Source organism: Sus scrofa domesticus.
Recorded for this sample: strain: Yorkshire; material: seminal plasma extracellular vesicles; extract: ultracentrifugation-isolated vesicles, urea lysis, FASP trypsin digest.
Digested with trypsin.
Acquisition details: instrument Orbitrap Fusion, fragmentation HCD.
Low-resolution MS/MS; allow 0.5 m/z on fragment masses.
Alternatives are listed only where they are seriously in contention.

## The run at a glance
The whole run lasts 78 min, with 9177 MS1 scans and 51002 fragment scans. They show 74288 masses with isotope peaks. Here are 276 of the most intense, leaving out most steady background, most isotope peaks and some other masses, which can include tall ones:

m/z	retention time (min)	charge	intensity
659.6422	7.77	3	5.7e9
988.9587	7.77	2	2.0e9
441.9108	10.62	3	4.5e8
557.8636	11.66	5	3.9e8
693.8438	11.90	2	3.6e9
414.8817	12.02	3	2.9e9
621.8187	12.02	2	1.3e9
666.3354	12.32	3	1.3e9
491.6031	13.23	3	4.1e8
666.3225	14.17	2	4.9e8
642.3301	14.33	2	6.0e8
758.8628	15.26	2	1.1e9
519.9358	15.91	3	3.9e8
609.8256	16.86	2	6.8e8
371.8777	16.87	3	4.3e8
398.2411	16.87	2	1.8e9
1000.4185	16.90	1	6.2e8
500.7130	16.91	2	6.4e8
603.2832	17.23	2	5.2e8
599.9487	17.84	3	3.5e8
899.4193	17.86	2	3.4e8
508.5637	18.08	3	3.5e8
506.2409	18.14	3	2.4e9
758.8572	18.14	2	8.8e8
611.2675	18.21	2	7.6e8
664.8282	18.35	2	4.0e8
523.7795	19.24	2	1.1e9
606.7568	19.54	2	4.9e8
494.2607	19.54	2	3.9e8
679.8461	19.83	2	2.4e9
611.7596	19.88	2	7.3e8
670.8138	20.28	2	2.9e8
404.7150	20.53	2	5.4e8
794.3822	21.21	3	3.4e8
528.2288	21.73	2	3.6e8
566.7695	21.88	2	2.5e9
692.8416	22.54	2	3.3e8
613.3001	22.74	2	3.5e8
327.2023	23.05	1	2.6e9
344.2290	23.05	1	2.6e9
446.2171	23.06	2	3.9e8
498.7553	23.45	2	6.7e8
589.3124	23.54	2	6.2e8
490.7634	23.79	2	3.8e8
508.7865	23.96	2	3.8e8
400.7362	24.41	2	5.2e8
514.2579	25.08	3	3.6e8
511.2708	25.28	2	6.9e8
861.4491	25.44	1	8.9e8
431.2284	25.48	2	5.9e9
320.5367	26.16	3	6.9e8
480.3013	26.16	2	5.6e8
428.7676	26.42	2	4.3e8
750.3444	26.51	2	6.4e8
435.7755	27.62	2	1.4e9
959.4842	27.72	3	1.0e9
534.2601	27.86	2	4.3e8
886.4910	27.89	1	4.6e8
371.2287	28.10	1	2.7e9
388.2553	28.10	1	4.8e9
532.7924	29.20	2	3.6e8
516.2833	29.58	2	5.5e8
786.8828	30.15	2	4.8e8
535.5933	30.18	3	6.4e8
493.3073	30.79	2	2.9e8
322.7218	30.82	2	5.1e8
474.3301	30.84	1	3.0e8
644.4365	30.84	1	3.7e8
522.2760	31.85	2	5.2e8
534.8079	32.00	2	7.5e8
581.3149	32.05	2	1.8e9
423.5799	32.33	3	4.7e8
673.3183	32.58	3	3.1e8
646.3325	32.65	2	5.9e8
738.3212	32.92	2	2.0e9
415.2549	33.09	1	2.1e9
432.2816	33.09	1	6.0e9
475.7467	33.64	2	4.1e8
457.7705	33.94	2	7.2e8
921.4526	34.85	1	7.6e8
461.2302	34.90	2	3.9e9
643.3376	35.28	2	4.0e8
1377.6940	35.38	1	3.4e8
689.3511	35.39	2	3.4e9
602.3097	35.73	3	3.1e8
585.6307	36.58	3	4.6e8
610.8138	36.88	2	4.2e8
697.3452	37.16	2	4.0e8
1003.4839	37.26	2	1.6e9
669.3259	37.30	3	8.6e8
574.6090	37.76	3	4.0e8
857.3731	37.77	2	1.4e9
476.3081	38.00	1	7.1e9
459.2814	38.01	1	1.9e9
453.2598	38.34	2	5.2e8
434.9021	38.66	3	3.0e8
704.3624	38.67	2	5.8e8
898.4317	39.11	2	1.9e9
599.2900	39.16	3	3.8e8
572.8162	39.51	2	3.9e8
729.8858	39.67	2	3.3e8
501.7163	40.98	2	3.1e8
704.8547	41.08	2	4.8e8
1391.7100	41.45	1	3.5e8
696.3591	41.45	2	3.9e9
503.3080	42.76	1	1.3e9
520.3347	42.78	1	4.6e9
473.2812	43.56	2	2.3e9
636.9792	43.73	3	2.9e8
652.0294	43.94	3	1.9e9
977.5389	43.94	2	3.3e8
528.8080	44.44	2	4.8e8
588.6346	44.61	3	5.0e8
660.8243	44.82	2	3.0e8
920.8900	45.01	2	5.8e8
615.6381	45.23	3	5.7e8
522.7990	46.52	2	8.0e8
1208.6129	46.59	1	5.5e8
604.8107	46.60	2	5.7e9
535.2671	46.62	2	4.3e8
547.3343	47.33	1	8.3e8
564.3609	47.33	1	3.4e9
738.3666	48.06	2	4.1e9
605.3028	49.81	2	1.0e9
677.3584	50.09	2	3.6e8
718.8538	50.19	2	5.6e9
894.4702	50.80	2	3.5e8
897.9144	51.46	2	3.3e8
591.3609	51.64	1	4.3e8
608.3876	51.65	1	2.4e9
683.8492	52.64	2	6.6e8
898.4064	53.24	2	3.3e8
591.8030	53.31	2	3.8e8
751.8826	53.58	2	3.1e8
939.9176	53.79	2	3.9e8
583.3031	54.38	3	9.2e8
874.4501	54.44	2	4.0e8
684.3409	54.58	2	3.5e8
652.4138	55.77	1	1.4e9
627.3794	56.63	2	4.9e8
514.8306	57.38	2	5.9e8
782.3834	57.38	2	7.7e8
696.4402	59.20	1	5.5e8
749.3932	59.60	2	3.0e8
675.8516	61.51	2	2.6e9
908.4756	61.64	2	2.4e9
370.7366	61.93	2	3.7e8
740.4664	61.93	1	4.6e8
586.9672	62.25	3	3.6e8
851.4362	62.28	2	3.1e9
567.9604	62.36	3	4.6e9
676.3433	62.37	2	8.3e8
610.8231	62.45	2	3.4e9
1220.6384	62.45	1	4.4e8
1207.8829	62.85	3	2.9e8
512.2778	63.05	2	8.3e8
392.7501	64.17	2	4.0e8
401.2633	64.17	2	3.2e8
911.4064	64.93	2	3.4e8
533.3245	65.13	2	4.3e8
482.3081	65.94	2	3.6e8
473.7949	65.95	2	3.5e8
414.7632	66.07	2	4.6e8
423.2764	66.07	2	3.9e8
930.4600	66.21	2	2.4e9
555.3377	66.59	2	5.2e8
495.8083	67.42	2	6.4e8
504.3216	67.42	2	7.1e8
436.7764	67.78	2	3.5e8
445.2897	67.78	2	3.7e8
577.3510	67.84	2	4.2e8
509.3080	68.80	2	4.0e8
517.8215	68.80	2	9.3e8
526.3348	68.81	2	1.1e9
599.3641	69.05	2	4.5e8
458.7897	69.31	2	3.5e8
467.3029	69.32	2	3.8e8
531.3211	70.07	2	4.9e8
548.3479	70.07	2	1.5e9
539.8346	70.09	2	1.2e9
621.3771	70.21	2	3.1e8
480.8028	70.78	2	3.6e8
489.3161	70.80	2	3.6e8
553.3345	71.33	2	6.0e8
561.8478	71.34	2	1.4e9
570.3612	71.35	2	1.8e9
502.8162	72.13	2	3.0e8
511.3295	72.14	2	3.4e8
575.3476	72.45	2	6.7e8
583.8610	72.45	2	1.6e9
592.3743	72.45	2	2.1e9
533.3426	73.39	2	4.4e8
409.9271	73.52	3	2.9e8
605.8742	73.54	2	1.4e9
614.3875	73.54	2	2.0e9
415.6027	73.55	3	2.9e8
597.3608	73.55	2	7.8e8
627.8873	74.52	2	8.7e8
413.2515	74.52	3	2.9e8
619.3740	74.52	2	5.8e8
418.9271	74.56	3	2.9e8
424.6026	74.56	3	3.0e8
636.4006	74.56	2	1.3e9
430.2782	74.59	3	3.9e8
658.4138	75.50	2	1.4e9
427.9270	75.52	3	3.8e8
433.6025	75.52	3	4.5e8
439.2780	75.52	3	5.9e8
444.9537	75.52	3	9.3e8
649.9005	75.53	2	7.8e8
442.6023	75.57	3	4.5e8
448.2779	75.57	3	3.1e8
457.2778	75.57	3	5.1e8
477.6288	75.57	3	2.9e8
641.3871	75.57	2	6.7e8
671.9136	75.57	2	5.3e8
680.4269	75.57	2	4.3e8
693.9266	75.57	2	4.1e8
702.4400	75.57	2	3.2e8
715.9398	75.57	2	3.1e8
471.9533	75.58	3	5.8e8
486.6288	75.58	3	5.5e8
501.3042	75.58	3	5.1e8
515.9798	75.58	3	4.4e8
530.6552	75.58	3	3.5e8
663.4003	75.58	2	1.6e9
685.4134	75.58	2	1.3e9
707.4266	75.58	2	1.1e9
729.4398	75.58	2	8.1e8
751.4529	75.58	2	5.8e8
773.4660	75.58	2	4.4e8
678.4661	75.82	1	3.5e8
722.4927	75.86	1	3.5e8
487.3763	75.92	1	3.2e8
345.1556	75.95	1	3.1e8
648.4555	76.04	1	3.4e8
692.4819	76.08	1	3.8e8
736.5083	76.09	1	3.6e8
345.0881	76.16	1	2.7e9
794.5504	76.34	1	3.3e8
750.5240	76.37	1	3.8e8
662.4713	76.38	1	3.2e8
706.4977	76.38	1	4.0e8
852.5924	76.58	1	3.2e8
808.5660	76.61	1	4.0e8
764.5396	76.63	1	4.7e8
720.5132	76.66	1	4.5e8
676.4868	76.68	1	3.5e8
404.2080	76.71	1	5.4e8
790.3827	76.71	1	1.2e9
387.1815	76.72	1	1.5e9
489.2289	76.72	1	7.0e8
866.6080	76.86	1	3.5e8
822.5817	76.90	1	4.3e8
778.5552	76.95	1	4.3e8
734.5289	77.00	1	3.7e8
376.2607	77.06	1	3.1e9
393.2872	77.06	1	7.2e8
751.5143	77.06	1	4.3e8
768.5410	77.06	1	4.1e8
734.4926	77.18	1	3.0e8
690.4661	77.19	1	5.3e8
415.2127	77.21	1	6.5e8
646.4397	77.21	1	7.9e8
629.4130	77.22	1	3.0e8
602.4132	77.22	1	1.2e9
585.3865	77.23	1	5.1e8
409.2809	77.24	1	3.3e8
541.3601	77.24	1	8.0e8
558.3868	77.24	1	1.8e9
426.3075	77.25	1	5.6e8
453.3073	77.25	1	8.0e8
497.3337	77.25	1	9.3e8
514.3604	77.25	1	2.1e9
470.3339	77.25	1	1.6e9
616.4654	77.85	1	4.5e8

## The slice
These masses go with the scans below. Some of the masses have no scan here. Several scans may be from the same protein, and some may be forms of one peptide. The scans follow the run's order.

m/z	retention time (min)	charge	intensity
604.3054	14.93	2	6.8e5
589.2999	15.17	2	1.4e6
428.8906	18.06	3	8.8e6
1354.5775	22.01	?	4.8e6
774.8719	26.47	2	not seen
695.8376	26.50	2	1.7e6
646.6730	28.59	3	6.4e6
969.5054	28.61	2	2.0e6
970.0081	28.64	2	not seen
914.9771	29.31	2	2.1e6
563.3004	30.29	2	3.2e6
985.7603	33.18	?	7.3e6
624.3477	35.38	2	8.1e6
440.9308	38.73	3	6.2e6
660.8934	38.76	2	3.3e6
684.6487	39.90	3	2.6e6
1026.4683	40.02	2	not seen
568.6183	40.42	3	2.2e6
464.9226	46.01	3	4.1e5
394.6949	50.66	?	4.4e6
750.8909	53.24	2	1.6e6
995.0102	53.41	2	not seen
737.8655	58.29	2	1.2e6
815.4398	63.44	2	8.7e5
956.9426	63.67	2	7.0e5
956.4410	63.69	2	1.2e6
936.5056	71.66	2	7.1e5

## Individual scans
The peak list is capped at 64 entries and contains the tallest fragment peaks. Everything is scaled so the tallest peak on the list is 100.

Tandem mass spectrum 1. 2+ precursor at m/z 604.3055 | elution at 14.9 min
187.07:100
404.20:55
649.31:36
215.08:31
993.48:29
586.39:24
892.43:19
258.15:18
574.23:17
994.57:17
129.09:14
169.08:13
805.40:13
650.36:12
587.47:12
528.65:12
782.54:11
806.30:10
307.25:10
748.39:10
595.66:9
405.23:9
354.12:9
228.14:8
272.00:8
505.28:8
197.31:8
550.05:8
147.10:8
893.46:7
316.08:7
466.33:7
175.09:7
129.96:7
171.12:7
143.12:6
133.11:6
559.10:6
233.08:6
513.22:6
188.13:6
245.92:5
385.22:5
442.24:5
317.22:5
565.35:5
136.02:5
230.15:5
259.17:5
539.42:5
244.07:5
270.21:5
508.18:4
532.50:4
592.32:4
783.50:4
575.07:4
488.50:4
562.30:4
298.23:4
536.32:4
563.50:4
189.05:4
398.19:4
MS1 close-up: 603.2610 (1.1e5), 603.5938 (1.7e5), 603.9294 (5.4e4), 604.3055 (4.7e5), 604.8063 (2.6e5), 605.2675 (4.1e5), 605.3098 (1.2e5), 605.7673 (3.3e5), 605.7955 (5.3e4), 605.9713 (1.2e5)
Peptide: TLTSGVGSTPC[Carbamidomethyl]K (99%)
Source protein: N-acetyllactosaminide beta-1,6-N-acetylglucosaminyl-transferase isoform C (A0A480L1P5)
Peak annotations:
187.07 a2
404.20 y3
649.31 y6
215.08 b2
993.48 y10
892.43 y9
574.23 y5-H2O
994.57 y10 iso1
129.09 y1-H2O
805.40 y8
650.36 y6 iso1
307.25 y2
748.39 y7
405.23 y3 iso1
505.28 y4
147.10 y1
893.46 y9 iso1
385.22 b4-H2O
442.24 b5-H2O
592.32 y5
575.07 y5-H2O iso1
298.23 b3-H2O

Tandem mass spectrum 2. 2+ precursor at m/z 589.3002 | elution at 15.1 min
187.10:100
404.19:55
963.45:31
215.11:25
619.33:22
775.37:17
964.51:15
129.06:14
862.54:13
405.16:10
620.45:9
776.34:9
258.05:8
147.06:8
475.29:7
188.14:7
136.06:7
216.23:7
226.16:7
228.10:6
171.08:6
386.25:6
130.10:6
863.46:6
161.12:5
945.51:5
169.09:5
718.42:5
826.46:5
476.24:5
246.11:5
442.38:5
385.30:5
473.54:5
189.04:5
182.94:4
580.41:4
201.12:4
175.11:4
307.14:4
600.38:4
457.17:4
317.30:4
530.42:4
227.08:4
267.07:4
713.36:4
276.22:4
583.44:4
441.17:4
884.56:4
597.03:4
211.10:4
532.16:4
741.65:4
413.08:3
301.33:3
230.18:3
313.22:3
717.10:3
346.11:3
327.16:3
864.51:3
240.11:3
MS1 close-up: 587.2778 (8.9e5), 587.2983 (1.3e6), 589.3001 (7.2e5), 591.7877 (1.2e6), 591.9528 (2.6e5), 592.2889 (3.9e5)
Peptide: TLTSGVGSAPC[Carbamidomethyl]K (99%)
Source protein: a variant or close relative of N-acetyllactosaminide beta-1,6-N-acetylglucosaminyl-transferase isoform C (A0A480L1P5)
Peak annotations:
187.10 a2
404.19 y3
963.45 y10
215.11 b2
619.33 y6
775.37 y8
964.51 y10 iso1
129.06 y1-H2O
862.54 y9
405.16 y3 iso1
620.45 y6 iso1
776.34 y8 iso1
147.06 y1
475.29 y4
863.46 y9 iso1
945.51 y10-H2O
718.42 y7
385.30 b4-H2O
307.14 y2

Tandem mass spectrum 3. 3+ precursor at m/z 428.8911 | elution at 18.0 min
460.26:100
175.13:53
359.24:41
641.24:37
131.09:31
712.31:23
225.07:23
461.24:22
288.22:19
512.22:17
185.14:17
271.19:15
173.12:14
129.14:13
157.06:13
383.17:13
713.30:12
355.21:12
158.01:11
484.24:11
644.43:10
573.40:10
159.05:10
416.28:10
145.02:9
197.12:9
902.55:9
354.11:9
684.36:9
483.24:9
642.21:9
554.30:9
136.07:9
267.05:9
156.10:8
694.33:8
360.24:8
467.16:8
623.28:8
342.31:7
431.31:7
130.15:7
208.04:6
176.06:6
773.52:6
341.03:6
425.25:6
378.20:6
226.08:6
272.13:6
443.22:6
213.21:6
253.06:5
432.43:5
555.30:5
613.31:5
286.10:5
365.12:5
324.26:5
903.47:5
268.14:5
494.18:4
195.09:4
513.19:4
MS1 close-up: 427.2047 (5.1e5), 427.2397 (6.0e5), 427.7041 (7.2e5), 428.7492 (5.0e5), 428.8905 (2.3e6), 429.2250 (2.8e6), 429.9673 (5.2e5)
Peptide: SASHEEAITALR (99%)
Source protein: InaD-like protein (PATJ, A0A8D1S8L4)
Peak annotations:
460.26 y4
175.13 y1
359.24 y3
641.24 b6
131.09 a2
712.31 b7
461.24 y4 iso1
288.22 y2
512.22 b5
271.19 y2-NH3
157.06 y1-H2O
383.17 b4
713.30 b7 iso1
355.21 a4
484.24 a5
644.43 y6
573.40 y5
902.55 y8
642.21 b6 iso1
694.33 b7-H2O
360.24 y3 iso1
623.28 b6-H2O
342.31 y3-NH3
773.52 y7
378.20 y7-H2O 2+
365.12 b4-H2O
903.47 y8 iso1
494.18 b5-H2O
513.19 b5 iso1

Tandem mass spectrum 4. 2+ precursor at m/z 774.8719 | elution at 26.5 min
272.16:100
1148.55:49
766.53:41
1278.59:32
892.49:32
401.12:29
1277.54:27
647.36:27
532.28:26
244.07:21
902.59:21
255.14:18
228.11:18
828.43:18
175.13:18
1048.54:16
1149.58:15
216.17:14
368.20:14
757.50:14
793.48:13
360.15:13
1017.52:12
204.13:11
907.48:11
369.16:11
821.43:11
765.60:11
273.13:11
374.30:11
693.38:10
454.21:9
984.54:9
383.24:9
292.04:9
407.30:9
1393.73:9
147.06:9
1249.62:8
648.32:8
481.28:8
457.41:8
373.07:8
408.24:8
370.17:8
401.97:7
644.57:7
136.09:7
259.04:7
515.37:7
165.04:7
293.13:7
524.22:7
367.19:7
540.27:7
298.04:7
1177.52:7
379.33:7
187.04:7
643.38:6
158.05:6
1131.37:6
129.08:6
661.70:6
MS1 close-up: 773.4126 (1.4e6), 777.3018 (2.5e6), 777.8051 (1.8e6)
Peptide: RLFDDEASVDEPR (90%)
Source protein: InaD-like protein (PATJ, A0A8D1S8L4)
Peak annotations:
272.16 y2
1148.55 b10
401.12 y3
1277.54 b11
647.36 b5
532.28 b4
902.59 y8
255.14 y2-NH3
175.13 y1
1149.58 b10 iso1
1017.52 y9
383.24 y3-H2O
1249.62 a11
648.32 b5 iso1
401.97 y3 iso1
515.37 b4-NH3
158.05 y1-NH3
1131.37 b10-NH3
129.08 a1

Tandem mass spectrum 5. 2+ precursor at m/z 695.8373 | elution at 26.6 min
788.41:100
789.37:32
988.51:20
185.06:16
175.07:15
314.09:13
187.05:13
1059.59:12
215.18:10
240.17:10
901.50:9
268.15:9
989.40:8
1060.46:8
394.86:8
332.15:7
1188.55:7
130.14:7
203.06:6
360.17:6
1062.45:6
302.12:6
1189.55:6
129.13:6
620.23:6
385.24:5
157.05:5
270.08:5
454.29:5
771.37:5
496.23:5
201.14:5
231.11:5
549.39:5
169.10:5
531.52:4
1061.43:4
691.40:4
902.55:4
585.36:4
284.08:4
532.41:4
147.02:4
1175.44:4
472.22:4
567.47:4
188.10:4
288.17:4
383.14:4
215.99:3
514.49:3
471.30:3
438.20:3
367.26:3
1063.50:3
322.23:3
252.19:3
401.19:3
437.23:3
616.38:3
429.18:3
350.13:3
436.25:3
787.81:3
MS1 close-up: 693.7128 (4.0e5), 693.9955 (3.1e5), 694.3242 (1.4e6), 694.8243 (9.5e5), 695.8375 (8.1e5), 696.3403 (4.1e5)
Peptide: TTEASLPAMEANR (99%)
Source protein: InaD-like protein (PATJ, A0A8D1S8L4)
Peak annotations:
788.41 y7
789.37 y7 iso1
988.51 y9
185.06 b2-H2O
175.07 y1 or a2
314.09 b3-H2O
1059.59 y10
901.50 y8
989.40 y9 iso1
1060.46 y10 iso1
332.15 b3
203.06 b2
360.17 y3
620.23 y5
385.24 b4-H2O
157.05 y1-H2O
691.40 y6
585.36 b6-H2O
471.30 y4-H2O

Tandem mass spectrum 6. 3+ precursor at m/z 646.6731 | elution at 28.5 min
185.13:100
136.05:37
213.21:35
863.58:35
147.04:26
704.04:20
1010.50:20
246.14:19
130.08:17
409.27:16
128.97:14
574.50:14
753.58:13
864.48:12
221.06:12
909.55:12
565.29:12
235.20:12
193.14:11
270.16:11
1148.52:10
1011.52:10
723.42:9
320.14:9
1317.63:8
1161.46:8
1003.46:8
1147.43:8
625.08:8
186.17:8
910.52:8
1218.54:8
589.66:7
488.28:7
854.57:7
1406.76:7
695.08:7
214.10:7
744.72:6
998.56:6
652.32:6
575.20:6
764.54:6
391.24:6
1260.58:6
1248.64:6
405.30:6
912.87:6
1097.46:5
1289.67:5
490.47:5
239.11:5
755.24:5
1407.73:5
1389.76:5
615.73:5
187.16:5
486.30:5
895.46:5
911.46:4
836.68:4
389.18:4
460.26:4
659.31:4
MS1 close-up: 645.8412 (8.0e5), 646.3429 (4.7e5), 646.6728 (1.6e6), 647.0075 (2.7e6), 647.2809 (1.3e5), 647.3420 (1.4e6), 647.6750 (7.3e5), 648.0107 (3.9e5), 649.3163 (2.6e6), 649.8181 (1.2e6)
Peptide: IVGYVGTTHTGEASGVYVK (99%)
Source protein: InaD-like protein (PATJ, A0A8D1S8L4)
Peak annotations:
185.13 a2
136.05 Y immonium
213.21 b2
863.58 y17 2+
147.04 y1
704.04 y14 2+
1010.50 y10
246.14 y2
130.08 y1-NH3
409.27 y3
574.50 y11 2+
753.58 y15 2+
909.55 y9
565.29 y5
270.16 b3
1011.52 y10 iso1
723.42 y7
1147.43 y11
625.08 y12 2+
854.57 y17-H2O 2+
1406.76 y14
652.32 y6
391.24 y3-H2O
1248.64 y12
912.87 y18 2+
1407.73 y14 iso1

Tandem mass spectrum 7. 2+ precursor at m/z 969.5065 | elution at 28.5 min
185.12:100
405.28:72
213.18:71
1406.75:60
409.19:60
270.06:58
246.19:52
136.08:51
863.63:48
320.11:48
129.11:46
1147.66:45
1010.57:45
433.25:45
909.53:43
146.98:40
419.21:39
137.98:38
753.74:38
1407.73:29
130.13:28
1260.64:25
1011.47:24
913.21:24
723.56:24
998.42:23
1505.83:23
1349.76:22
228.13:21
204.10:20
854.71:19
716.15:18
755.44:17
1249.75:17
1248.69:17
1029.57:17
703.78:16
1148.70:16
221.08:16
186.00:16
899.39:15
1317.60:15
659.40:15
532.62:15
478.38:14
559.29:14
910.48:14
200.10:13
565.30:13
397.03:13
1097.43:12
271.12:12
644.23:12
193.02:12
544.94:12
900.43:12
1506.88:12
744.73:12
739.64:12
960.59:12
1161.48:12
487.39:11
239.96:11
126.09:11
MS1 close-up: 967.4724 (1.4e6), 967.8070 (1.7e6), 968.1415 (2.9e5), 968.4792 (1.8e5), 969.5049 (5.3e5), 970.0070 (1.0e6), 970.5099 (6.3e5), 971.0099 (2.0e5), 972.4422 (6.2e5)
The same neutral mass as scan 6, in a different charge state and at about the same time. The peaks in common include that scan's y10, y11, y12, y14, y14 2+, y15 2+, y17 2+ and y18 2+.
Peptide: IVGYVGTTHTGEASGVYVK (99%)
Source protein: InaD-like protein (PATJ, A0A8D1S8L4)
Peak annotations:
185.12 a2
405.28 a4
213.18 b2
1406.75 y14
409.19 y3
270.06 b3
246.19 y2
136.08 Y immonium
863.63 y17 2+
129.11 y1-H2O
1147.66 y11
1010.57 y10
433.25 b4
909.53 y9
146.98 y1
753.74 y15 2+
1407.73 y14 iso1
1011.47 y10 iso1
913.21 y18 2+
723.56 y7
1505.83 y15
1349.76 y13
228.13 y2-H2O
1248.69 y12
1029.57 b10
703.78 y14 2+
1148.70 y11 iso1
565.30 y5
1506.88 y15 iso1
960.59 precursor-H2O 2+

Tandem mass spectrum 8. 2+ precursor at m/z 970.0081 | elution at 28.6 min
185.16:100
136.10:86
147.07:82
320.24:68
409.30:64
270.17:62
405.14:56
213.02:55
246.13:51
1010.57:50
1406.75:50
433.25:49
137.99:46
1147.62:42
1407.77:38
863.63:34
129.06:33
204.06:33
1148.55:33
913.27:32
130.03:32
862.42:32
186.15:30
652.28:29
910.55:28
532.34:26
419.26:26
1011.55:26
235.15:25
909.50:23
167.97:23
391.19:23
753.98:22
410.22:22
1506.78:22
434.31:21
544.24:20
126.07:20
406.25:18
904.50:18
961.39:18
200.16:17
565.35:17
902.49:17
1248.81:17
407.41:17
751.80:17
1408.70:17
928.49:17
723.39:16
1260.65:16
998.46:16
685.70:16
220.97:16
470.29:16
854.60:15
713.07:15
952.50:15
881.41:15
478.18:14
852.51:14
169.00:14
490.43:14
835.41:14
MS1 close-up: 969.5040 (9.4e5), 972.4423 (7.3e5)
Peptide: IVGYVGTTHTGEASGVYVK picked at isotope +1 (99%)
Source protein: InaD-like protein (PATJ, A0A8D1S8L4)
Peak annotations:
185.16 a2
136.10 Y immonium
147.07 y1
409.30 y3
270.17 b3
213.02 b2
246.13 y2
1010.57 y10
1406.75 y14
433.25 b4
1147.62 y11
1407.77 y14 iso1
863.63 y17 2+
129.06 y1-H2O
1148.55 y11 iso1
913.27 y18 2+
652.28 y6
910.55 b9-H2O
532.34 b5
909.50 y9
391.19 y3-H2O
410.22 y3 iso1
565.35 y5
1248.81 y12
928.49 b9
723.39 y7
854.60 y17-H2O 2+
852.51 y8
490.43 y4-H2O
835.41 y8-NH3 or y16 2+

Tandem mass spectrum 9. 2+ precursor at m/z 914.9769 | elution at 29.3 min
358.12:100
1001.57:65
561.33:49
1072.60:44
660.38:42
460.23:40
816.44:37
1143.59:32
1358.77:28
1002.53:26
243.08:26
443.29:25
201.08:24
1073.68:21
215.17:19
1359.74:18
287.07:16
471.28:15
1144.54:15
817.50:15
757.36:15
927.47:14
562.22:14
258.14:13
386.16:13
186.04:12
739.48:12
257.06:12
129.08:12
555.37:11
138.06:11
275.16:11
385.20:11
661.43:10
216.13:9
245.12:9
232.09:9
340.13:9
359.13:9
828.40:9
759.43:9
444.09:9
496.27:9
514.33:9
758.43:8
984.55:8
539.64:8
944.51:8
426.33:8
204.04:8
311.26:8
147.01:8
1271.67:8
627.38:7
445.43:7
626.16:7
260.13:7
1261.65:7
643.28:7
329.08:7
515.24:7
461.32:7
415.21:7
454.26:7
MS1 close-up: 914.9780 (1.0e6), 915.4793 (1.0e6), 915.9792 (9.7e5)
Peptide: LEDISQAAGQGVVTGQQK (99%)
Source protein: InaD-like protein (PATJ, A0A8D1S8L4)
Peak annotations:
358.12 b3
1001.57 y10
561.33 y5
1072.60 y11
660.38 y6
460.23 y4
816.44 y8
1143.59 y12
1358.77 y14
1002.53 y10 iso1
243.08 b2
443.29 a4
1073.68 y11 iso1
215.17 a2
1359.74 y14 iso1
471.28 b4
1144.54 y12 iso1
817.50 y8 iso1
757.36 b7
927.47 y9-NH3
562.22 y5 iso1
258.14 y2-NH3
386.16 y3-NH3
739.48 b7-H2O
257.06 y2-H2O
129.08 y1-H2O
275.16 y2
385.20 y3-H2O
661.43 y6 iso1
340.13 b3-H2O
359.13 b3 iso1
828.40 b8
759.43 y7
758.43 b7 iso1
984.55 y10-NH3
944.51 y9
147.01 y1
1271.67 y13
627.38 y13-H2O 2+
643.28 y6-NH3
461.32 y4 iso1
454.26 b4-NH3

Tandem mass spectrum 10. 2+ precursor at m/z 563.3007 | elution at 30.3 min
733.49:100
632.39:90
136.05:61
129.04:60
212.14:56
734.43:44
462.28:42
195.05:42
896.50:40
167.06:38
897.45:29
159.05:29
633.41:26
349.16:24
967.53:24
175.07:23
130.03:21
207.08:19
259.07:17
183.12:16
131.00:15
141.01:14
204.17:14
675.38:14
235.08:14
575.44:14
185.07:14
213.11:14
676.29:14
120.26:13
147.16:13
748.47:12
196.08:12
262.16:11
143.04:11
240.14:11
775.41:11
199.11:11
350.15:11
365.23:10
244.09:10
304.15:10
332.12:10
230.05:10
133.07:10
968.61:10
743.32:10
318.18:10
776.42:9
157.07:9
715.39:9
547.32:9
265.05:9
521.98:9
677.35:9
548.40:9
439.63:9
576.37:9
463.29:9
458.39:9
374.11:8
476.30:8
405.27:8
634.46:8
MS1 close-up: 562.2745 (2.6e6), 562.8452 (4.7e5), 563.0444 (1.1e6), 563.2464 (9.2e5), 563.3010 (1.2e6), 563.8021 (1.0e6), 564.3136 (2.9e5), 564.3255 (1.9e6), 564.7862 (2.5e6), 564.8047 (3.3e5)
Peptide: ASAYTGILSSR (99%)
Source protein: InaD-like protein (PATJ, A0A8D1S8L4)
Peak annotations:
733.49 y7
632.39 y6
136.05 Y immonium
212.14 b3-H2O
734.43 y7 iso1
462.28 y4
896.50 y8
897.45 y8 iso1
159.05 b2
633.41 y6 iso1
349.16 y3
967.53 y9
175.07 y1
141.01 b2-H2O
575.44 y5
262.16 y2
365.23 a4
230.05 b3
968.61 y9 iso1
157.07 y1-H2O
715.39 y7-H2O
463.29 y4 iso1

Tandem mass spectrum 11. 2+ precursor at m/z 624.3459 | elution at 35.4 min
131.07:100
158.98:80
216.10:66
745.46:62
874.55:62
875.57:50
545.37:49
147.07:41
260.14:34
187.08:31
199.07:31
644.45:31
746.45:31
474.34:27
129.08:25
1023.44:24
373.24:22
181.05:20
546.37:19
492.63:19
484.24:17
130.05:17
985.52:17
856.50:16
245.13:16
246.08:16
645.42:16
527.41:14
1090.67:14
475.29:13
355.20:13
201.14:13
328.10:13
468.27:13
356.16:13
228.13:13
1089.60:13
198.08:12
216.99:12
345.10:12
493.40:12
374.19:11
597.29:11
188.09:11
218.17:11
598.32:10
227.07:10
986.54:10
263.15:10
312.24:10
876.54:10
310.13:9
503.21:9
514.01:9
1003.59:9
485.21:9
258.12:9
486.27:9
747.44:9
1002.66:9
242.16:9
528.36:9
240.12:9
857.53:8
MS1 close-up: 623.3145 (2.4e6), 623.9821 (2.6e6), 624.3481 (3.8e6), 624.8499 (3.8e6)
Peptide: SASQETVATILK (99%)
Source protein: InaD-like protein (PATJ, A0A8D1S8L4)
Peak annotations:
131.07 a2
158.98 b2
745.46 y7
874.55 y8
545.37 y5
147.07 y1
260.14 y2
644.45 y6
746.45 y7 iso1
474.34 y4
129.08 y1-H2O
373.24 y3
546.37 y5 iso1
985.52 y9-NH3
856.50 y8-H2O
246.08 b3
645.42 y6 iso1
355.20 y3-H2O
228.13 b3-H2O
1089.60 y10
374.19 b4
986.54 y9-NH3 iso1
503.21 b5
1002.66 y9
242.16 y2-H2O

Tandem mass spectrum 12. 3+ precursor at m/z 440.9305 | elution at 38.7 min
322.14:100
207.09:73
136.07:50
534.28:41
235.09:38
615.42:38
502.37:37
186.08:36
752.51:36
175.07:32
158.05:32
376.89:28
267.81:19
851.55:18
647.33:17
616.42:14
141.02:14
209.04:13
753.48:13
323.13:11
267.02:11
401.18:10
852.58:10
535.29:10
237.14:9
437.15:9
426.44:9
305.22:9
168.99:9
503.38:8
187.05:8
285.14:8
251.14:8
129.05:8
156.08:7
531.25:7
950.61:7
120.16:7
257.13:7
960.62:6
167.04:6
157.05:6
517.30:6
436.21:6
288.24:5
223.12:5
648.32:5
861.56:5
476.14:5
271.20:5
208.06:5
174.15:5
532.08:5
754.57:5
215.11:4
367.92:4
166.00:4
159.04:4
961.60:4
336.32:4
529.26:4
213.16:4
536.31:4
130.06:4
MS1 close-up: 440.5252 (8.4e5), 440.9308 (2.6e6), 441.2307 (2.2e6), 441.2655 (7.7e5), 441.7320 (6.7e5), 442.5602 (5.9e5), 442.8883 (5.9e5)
Peptide: NAGQVVHLTLIR (99%)
Source protein: InaD-like protein (PATJ, A0A8D1S8L4)
Peak annotations:
615.42 y5
502.37 y4
186.08 b2
752.51 y6
175.07 y1
158.05 a2
376.89 y6 2+
851.55 y7
616.42 y5 iso1
753.48 y6 iso1
401.18 y3 or b8-H2O 2+
852.58 y7 iso1
426.44 y7 2+
168.99 b2-NH3
503.38 y4 iso1
285.14 b6 2+
950.61 y8
517.30 b10 2+
288.24 y2
271.20 y2-NH3
215.11 a3

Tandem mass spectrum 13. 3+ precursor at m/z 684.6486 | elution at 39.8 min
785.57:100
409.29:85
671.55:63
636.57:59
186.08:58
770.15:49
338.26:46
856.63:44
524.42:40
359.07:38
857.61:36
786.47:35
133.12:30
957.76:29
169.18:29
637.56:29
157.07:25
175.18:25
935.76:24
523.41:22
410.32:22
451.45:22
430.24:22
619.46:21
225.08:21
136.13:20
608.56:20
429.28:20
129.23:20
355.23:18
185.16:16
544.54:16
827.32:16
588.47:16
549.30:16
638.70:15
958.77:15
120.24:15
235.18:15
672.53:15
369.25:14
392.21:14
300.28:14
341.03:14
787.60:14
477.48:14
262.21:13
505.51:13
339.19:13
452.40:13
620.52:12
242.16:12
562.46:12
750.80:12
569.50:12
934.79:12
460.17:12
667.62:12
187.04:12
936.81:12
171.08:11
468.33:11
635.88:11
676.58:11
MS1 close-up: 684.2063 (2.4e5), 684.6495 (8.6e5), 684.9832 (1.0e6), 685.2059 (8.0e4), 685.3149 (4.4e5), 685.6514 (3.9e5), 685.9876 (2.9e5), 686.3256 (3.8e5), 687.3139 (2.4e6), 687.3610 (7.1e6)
Peptide: GQLSHIPSDC[Carbamidomethyl]TANFDFSR (99%)
Source protein: InaD-like protein (PATJ, A0A8D1S8L4)
Peak annotations:
785.57 y6
409.29 y3
671.55 y5
636.57 b6
186.08 b2
856.63 y7
524.42 y4
786.47 y6 iso1
957.76 y8
637.56 b6 iso1
175.18 y1
935.76 b9
523.41 b5
410.32 y3 iso1
958.77 y8 iso1
120.24 F immonium
672.53 y5 iso1
262.21 y2
505.51 b5-H2O
936.81 b9 iso1
468.33 b9 2+

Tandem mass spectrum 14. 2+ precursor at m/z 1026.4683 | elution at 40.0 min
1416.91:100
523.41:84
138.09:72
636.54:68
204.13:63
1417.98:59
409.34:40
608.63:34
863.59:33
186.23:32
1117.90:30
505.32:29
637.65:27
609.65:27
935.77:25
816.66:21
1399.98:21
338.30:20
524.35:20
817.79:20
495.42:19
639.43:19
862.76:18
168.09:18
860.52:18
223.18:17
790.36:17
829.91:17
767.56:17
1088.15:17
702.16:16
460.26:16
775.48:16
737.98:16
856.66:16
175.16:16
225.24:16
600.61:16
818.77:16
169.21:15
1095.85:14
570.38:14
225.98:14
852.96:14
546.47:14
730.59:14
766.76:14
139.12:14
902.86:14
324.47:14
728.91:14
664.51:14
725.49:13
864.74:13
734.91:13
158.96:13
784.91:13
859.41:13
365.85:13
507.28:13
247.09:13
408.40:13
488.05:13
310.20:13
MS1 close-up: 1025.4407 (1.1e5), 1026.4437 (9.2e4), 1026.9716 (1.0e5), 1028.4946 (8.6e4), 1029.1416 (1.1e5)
The same neutral mass as scan 13, at another charge and at about the same time. Shared peaks include that scan's b2, b5, b6, y1, y3, y4 and y7.
Peptide: GQLSHIPSDC[Carbamidomethyl]TANFDFSR (99%)
Source protein: InaD-like protein (PATJ, A0A8D1S8L4)
Peak annotations:
1416.91 y12
523.41 b5
636.54 b6
1417.98 y12 iso1
409.34 y3
186.23 b2
505.32 b5-H2O
637.65 b6 iso1
524.35 y4
495.42 a5
767.56 y6-H2O
856.66 y7
175.16 y1

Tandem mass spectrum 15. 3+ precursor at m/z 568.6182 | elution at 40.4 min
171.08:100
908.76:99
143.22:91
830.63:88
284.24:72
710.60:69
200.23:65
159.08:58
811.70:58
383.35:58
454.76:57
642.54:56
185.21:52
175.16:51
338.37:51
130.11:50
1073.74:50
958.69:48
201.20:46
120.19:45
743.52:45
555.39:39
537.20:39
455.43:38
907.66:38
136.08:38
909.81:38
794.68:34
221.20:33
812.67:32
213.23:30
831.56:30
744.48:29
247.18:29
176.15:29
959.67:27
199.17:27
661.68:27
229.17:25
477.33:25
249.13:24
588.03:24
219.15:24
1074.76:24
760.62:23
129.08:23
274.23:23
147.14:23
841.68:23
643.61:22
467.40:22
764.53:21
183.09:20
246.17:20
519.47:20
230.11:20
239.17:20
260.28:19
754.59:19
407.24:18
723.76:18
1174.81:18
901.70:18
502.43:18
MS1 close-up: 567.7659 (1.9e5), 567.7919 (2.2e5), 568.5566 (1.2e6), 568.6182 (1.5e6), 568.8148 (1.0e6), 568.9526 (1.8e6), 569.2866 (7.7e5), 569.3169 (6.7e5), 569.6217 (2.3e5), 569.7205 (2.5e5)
Peptide: GLLVFTDGASTSGN[Deamidated]AHR (95%)
Source protein: InaD-like protein (PATJ, A0A8D1S8L4)
Peak annotations:
171.08 b2
143.22 a2
830.63 y8
284.24 b3
383.35 y3 or b4
642.54 y6
175.16 y1
1073.74 y11
958.69 y10
120.19 F immonium
743.52 y7
555.39 y5
831.56 y8 iso1
959.67 y10 iso1
661.68 b14 2+ or y13 2+
588.03 y12 2+
1074.76 y11 iso1
643.61 y6 iso1
1174.81 y12
901.70 y9
502.43 a5

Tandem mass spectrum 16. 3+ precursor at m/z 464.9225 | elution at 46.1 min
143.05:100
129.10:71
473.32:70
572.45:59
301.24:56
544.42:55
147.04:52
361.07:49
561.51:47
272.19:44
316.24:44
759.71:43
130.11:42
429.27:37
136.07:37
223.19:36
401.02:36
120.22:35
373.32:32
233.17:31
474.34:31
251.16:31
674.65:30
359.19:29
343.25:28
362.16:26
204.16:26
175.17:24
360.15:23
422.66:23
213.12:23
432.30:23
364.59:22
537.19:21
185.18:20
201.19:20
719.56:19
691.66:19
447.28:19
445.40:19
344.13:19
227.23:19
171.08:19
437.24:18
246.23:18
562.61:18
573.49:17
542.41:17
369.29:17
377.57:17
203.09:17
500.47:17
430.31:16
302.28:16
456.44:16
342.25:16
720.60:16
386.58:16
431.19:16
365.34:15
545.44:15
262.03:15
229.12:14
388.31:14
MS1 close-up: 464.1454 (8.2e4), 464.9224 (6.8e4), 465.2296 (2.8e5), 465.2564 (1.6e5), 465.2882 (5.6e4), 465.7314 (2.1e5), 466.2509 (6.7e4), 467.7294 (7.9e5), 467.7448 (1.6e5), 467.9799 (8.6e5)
Peptide: RN[Deamidated]GSGVFISDIVK (95%)
Source protein: InaD-like protein (PATJ, A0A8D1S8L4)
Peak annotations:
129.10 a1 or y1-H2O
473.32 b5
572.45 b6
301.24 a3
147.04 y1
561.51 y5 or y11 2+
272.19 b2
120.22 F immonium
674.65 y6
359.19 y3
719.56 b7
246.23 y2
573.49 b6 iso1

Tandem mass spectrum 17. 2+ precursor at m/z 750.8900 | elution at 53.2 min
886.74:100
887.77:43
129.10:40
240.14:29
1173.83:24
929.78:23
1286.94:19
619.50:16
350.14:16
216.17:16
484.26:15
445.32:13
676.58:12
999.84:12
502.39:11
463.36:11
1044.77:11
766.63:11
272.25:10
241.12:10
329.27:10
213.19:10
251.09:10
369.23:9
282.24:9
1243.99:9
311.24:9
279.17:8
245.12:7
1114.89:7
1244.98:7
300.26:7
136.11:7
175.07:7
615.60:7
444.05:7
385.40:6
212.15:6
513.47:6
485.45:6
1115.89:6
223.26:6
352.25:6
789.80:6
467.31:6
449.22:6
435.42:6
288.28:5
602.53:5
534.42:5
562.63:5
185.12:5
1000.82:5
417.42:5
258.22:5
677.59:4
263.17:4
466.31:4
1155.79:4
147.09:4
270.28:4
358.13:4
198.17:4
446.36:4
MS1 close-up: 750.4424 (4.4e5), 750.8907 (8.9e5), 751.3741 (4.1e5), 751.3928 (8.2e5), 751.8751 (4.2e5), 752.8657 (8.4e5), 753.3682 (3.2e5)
Peptide: EQEDLPLYQLPR (99%)
Source protein: InaD-like protein (PATJ, A0A8D1S8L4)
Peak annotations:
886.74 y7
887.77 y7 iso1
240.14 b2-H2O
484.26 b4-H2O
676.58 y5
999.84 y8
502.39 b4
272.25 y2
369.23 b3-H2O
1243.99 y10
1114.89 y9
1244.98 y10 iso1
136.11 Y immonium
444.05 y7 2+
385.40 y3
513.47 y4
1115.89 y9 iso1
1000.82 y8 iso1
258.22 b2
677.59 y5 iso1

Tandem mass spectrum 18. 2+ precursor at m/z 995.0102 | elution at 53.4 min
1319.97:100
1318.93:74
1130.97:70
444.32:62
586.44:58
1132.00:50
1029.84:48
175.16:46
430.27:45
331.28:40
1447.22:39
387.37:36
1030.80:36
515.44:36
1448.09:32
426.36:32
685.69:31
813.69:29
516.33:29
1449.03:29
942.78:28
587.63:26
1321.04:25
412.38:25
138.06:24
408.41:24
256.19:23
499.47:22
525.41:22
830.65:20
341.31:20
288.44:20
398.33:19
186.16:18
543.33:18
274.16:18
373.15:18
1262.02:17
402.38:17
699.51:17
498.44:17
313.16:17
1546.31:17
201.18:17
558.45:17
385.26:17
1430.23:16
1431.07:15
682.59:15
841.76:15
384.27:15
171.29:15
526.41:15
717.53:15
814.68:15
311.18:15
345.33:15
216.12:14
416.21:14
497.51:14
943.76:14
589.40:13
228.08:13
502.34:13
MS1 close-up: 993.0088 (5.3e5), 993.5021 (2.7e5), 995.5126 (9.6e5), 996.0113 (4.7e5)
Peptide: IGGTN[Deamidated]VQGMTSEQVAQVLR (98%)
Source protein: InaD-like protein (PATJ, A0A8D1S8L4)
Peak annotations:
1318.93 y12
1130.97 y10
444.32 b5
586.44 y5
1132.00 y10 iso1
1029.84 y9
175.16 y1
1447.22 y13
387.37 y3
1030.80 y9 iso1
515.44 y4
1448.09 y13 iso1
426.36 b5-H2O
685.69 y6
813.69 y7
942.78 y8
587.63 y5 iso1
525.41 b6-H2O
288.44 y2
543.33 b6
1262.02 y11
498.44 y4-NH3
171.29 b2
814.68 y7 iso1
311.18 b4-H2O
497.51 y4-H2O
943.76 y8 iso1

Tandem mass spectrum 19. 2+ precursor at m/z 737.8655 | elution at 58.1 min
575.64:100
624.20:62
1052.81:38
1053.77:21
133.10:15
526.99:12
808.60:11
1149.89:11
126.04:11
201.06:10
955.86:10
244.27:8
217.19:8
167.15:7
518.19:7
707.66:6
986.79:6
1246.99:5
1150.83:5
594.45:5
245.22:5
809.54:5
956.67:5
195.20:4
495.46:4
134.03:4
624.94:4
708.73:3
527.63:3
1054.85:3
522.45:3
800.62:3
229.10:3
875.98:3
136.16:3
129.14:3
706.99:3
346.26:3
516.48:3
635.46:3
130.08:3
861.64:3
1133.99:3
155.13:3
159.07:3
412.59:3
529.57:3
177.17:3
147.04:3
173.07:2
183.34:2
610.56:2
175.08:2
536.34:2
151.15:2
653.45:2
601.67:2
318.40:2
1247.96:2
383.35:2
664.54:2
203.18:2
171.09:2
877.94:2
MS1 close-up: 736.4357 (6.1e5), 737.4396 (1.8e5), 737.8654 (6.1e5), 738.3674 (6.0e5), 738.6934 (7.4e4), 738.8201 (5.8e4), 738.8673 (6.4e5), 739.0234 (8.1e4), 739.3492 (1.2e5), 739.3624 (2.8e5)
Peptide: EVPPPFTLVC[Carbamidomethyl]C[Carbamidomethyl]R (99%)
Source protein: InaD-like protein (PATJ, A0A8D1S8L4)
Peak annotations:
575.64 y9 2+
624.20 y10 2+
1052.81 y8
1053.77 y8 iso1
526.99 y8 2+
808.60 y6
1149.89 y9
955.86 y7
707.66 y5
1246.99 y10
1150.83 y9 iso1
594.45 y4
809.54 y6 iso1
956.67 y7 iso1
495.46 y3
708.73 y5 iso1
318.40 y2-NH3
1247.96 y10 iso1

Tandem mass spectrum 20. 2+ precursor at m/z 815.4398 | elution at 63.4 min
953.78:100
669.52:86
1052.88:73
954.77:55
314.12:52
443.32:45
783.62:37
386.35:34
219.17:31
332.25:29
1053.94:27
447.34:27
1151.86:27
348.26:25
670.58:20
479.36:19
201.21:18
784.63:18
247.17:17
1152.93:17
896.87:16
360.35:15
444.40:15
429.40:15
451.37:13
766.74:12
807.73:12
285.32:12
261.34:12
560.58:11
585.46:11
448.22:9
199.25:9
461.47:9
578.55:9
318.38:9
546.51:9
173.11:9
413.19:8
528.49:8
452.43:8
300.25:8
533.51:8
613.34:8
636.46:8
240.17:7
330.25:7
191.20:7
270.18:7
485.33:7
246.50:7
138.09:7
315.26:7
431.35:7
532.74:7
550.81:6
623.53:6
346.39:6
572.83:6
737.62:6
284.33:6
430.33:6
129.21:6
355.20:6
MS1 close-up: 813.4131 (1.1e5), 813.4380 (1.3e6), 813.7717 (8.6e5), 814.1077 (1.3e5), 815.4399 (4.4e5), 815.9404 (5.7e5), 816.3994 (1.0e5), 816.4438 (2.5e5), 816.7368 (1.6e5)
Peptide: MSIFVVGINPEGPAAK (99%)
Source protein: InaD-like protein (PATJ, A0A8D1S8L4)
Peak annotations:
953.78 y10
669.52 y7
1052.88 y11
954.77 y10 iso1
314.12 b3-H2O
443.32 y5
783.62 y8
386.35 y4
219.17 b2
332.25 b3
1053.94 y11 iso1
1151.86 y12
670.58 y7 iso1
479.36 b4
201.21 b2-H2O or y2-NH3
784.63 y8 iso1
1152.93 y12 iso1
896.87 y9
444.40 y5 iso1
451.37 a4
560.58 b5-H2O
461.47 b4-H2O
578.55 b5
191.20 a2
129.21 y1-H2O

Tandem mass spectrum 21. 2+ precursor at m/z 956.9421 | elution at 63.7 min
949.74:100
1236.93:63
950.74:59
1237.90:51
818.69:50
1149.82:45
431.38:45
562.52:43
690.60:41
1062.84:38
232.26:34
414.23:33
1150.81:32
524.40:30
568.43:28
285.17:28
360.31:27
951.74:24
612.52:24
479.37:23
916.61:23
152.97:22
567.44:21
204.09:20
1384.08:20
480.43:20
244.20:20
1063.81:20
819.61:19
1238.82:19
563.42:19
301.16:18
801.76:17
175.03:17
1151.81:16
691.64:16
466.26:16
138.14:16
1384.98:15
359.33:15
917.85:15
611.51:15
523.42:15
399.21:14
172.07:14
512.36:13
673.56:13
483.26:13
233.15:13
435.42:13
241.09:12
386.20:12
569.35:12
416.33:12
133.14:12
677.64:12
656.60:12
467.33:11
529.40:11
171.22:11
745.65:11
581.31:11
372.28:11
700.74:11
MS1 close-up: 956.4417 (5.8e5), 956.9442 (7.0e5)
Peptide: LGNEDFSSIMQQMAQGR picked at isotope +1 (99%)
Source protein: InaD-like protein (PATJ, A0A8D1S8L4)
Peak annotations:
949.74 y8
1236.93 y11
950.74 y8 iso1
1237.90 y11 iso1
818.69 y7
1149.82 y10
431.38 y4
562.52 y5
690.60 y6
1062.84 y9
232.26 y2
414.23 b4
1150.81 y10 iso1
285.17 b3
360.31 y3
1384.08 y12
1063.81 y9 iso1
819.61 y7 iso1
563.42 y5 iso1
691.64 y6 iso1
1384.98 y12 iso1
512.36 b5-NH3
673.56 y6-NH3
529.40 b5
171.22 b2
745.65 b7-H2O

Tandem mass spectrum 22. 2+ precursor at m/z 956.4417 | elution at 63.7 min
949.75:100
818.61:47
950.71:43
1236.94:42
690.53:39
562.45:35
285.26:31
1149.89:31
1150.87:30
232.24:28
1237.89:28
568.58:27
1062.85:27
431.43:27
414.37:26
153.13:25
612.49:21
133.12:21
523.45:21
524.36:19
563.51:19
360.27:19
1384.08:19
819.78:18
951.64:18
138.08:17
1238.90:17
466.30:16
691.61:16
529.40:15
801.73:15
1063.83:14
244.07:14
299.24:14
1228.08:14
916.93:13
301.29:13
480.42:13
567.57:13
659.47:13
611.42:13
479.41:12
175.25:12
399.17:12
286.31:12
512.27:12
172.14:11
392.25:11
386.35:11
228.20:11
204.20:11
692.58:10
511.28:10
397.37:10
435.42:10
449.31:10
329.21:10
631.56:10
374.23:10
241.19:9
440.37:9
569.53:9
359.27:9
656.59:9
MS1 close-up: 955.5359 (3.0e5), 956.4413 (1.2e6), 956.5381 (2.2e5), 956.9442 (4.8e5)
Peptide: LGNEDFSSIMQQMAQGR (99%)
Source protein: InaD-like protein (PATJ, A0A8D1S8L4)
Peak annotations:
949.75 y8
818.61 y7
950.71 y8 iso1
1236.94 y11
690.53 y6
562.45 y5
285.26 b3
1149.89 y10
232.24 y2
1237.89 y11 iso1
1062.85 y9
431.43 y4
414.37 b4
360.27 y3
1384.08 y12
819.78 y7 iso1
691.61 y6 iso1
529.40 b5
1063.83 y9 iso1
659.47 b6-NH3
175.25 y1
512.27 b5-NH3
386.35 a4
511.28 b5-H2O
397.37 b4-NH3

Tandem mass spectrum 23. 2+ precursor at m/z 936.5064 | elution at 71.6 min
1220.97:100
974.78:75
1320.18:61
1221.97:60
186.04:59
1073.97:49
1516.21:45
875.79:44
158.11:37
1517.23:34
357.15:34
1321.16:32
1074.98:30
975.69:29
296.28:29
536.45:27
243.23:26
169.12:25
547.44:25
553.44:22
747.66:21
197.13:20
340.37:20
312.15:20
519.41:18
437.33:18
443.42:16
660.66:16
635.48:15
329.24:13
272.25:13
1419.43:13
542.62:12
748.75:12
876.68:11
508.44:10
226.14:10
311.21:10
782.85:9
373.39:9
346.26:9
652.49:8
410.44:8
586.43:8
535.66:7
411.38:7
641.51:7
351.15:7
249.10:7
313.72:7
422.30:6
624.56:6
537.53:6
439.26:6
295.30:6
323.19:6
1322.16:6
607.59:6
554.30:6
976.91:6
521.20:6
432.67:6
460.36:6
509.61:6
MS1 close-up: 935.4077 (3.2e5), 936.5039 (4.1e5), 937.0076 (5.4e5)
Peptide: NAGNPVVFVVQSLSSTPR (99%)
Source protein: InaD-like protein (PATJ, A0A8D1S8L4)
Peak annotations:
1220.97 y11
974.78 y9
1320.18 y12
1221.97 y11 iso1
186.04 b2
1073.97 y10
1516.21 y14
875.79 y8
158.11 a2
1517.23 y14 iso1
357.15 b4
1321.16 y12 iso1
1074.98 y10 iso1
975.69 y9 iso1
536.45 b6-NH3
243.23 b3
169.12 b2-NH3
547.44 y5
553.44 b6
747.66 y7
340.37 b4-NH3
437.33 b5-NH3
443.42 y4-NH3
660.66 y6
635.48 b7-NH3
329.24 a4
272.25 y2
748.75 y7 iso1
876.68 y8 iso1
226.14 b3-NH3
373.39 y3
652.49 b7
535.66 b6-H2O
624.56 a7
554.30 b6 iso1
460.36 y4

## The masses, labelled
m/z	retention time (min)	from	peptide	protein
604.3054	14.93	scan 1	TLTSGVGSTPC[Carbamidomethyl]K	N-acetyllactosaminide beta-1,6-N-acetylglucosaminyl-transferase isoform C (A0A480L1P5)
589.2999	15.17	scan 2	TLTSGVGSAPC[Carbamidomethyl]K	a variant or close relative of N-acetyllactosaminide beta-1,6-N-acetylglucosaminyl-transferase isoform C (A0A480L1P5)
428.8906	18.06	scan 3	SASHEEAITALR	PATJ
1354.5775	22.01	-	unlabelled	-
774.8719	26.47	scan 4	RLFDDEASVDEPR	PATJ
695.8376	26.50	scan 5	TTEASLPAMEANR	PATJ
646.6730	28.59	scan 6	IVGYVGTTHTGEASGVYVK	PATJ
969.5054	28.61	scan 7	IVGYVGTTHTGEASGVYVK	PATJ
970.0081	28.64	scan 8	IVGYVGTTHTGEASGVYVK picked at isotope +1	PATJ
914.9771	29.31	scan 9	LEDISQAAGQGVVTGQQK	PATJ
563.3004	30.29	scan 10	ASAYTGILSSR	PATJ
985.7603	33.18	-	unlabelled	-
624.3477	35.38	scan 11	SASQETVATILK	PATJ
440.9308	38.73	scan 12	NAGQVVHLTLIR	PATJ
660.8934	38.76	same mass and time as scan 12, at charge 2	NAGQVVHLTLIR	PATJ
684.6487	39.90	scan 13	GQLSHIPSDC[Carbamidomethyl]TANFDFSR	PATJ
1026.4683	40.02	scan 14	GQLSHIPSDC[Carbamidomethyl]TANFDFSR	PATJ
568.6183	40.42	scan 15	GLLVFTDGASTSGN[Deamidated]AHR	PATJ
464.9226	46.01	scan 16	RN[Deamidated]GSGVFISDIVK	PATJ
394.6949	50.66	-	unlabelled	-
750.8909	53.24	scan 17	EQEDLPLYQLPR	PATJ
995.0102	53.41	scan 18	IGGTN[Deamidated]VQGMTSEQVAQVLR	PATJ
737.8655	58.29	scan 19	EVPPPFTLVC[Carbamidomethyl]C[Carbamidomethyl]R	PATJ
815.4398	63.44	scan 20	MSIFVVGINPEGPAAK	PATJ
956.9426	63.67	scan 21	LGNEDFSSIMQQMAQGR picked at isotope +1	PATJ
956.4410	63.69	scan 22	LGNEDFSSIMQQMAQGR	PATJ
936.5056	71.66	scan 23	NAGNPVVFVVQSLSSTPR	PATJ

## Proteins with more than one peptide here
- Scans 1 and 2: 2 peptides of N-acetyllactosaminide beta-1,6-N-acetylglucosaminyl-transferase isoform C (A0A480L1P5) or of its close relatives.
- Scans 3, 4, 5, 6, 7, 8, 9, 10, 11, 12, 13, 14, 15, 16, 17, 18, 19, 20, 21, 22 and 23: 17 peptides of InaD-like protein (PATJ, A0A8D1S8L4). These scans cover residues 62-79, 81-97, 114-130, 296-314, 381-399, 441-452, 626-663, 1010-1021, 1028-1038, 1147-1164, 1262-1277, 1375-1392, 1549-1560, 1606-1618 and 1644-1655 of its 1936 residues.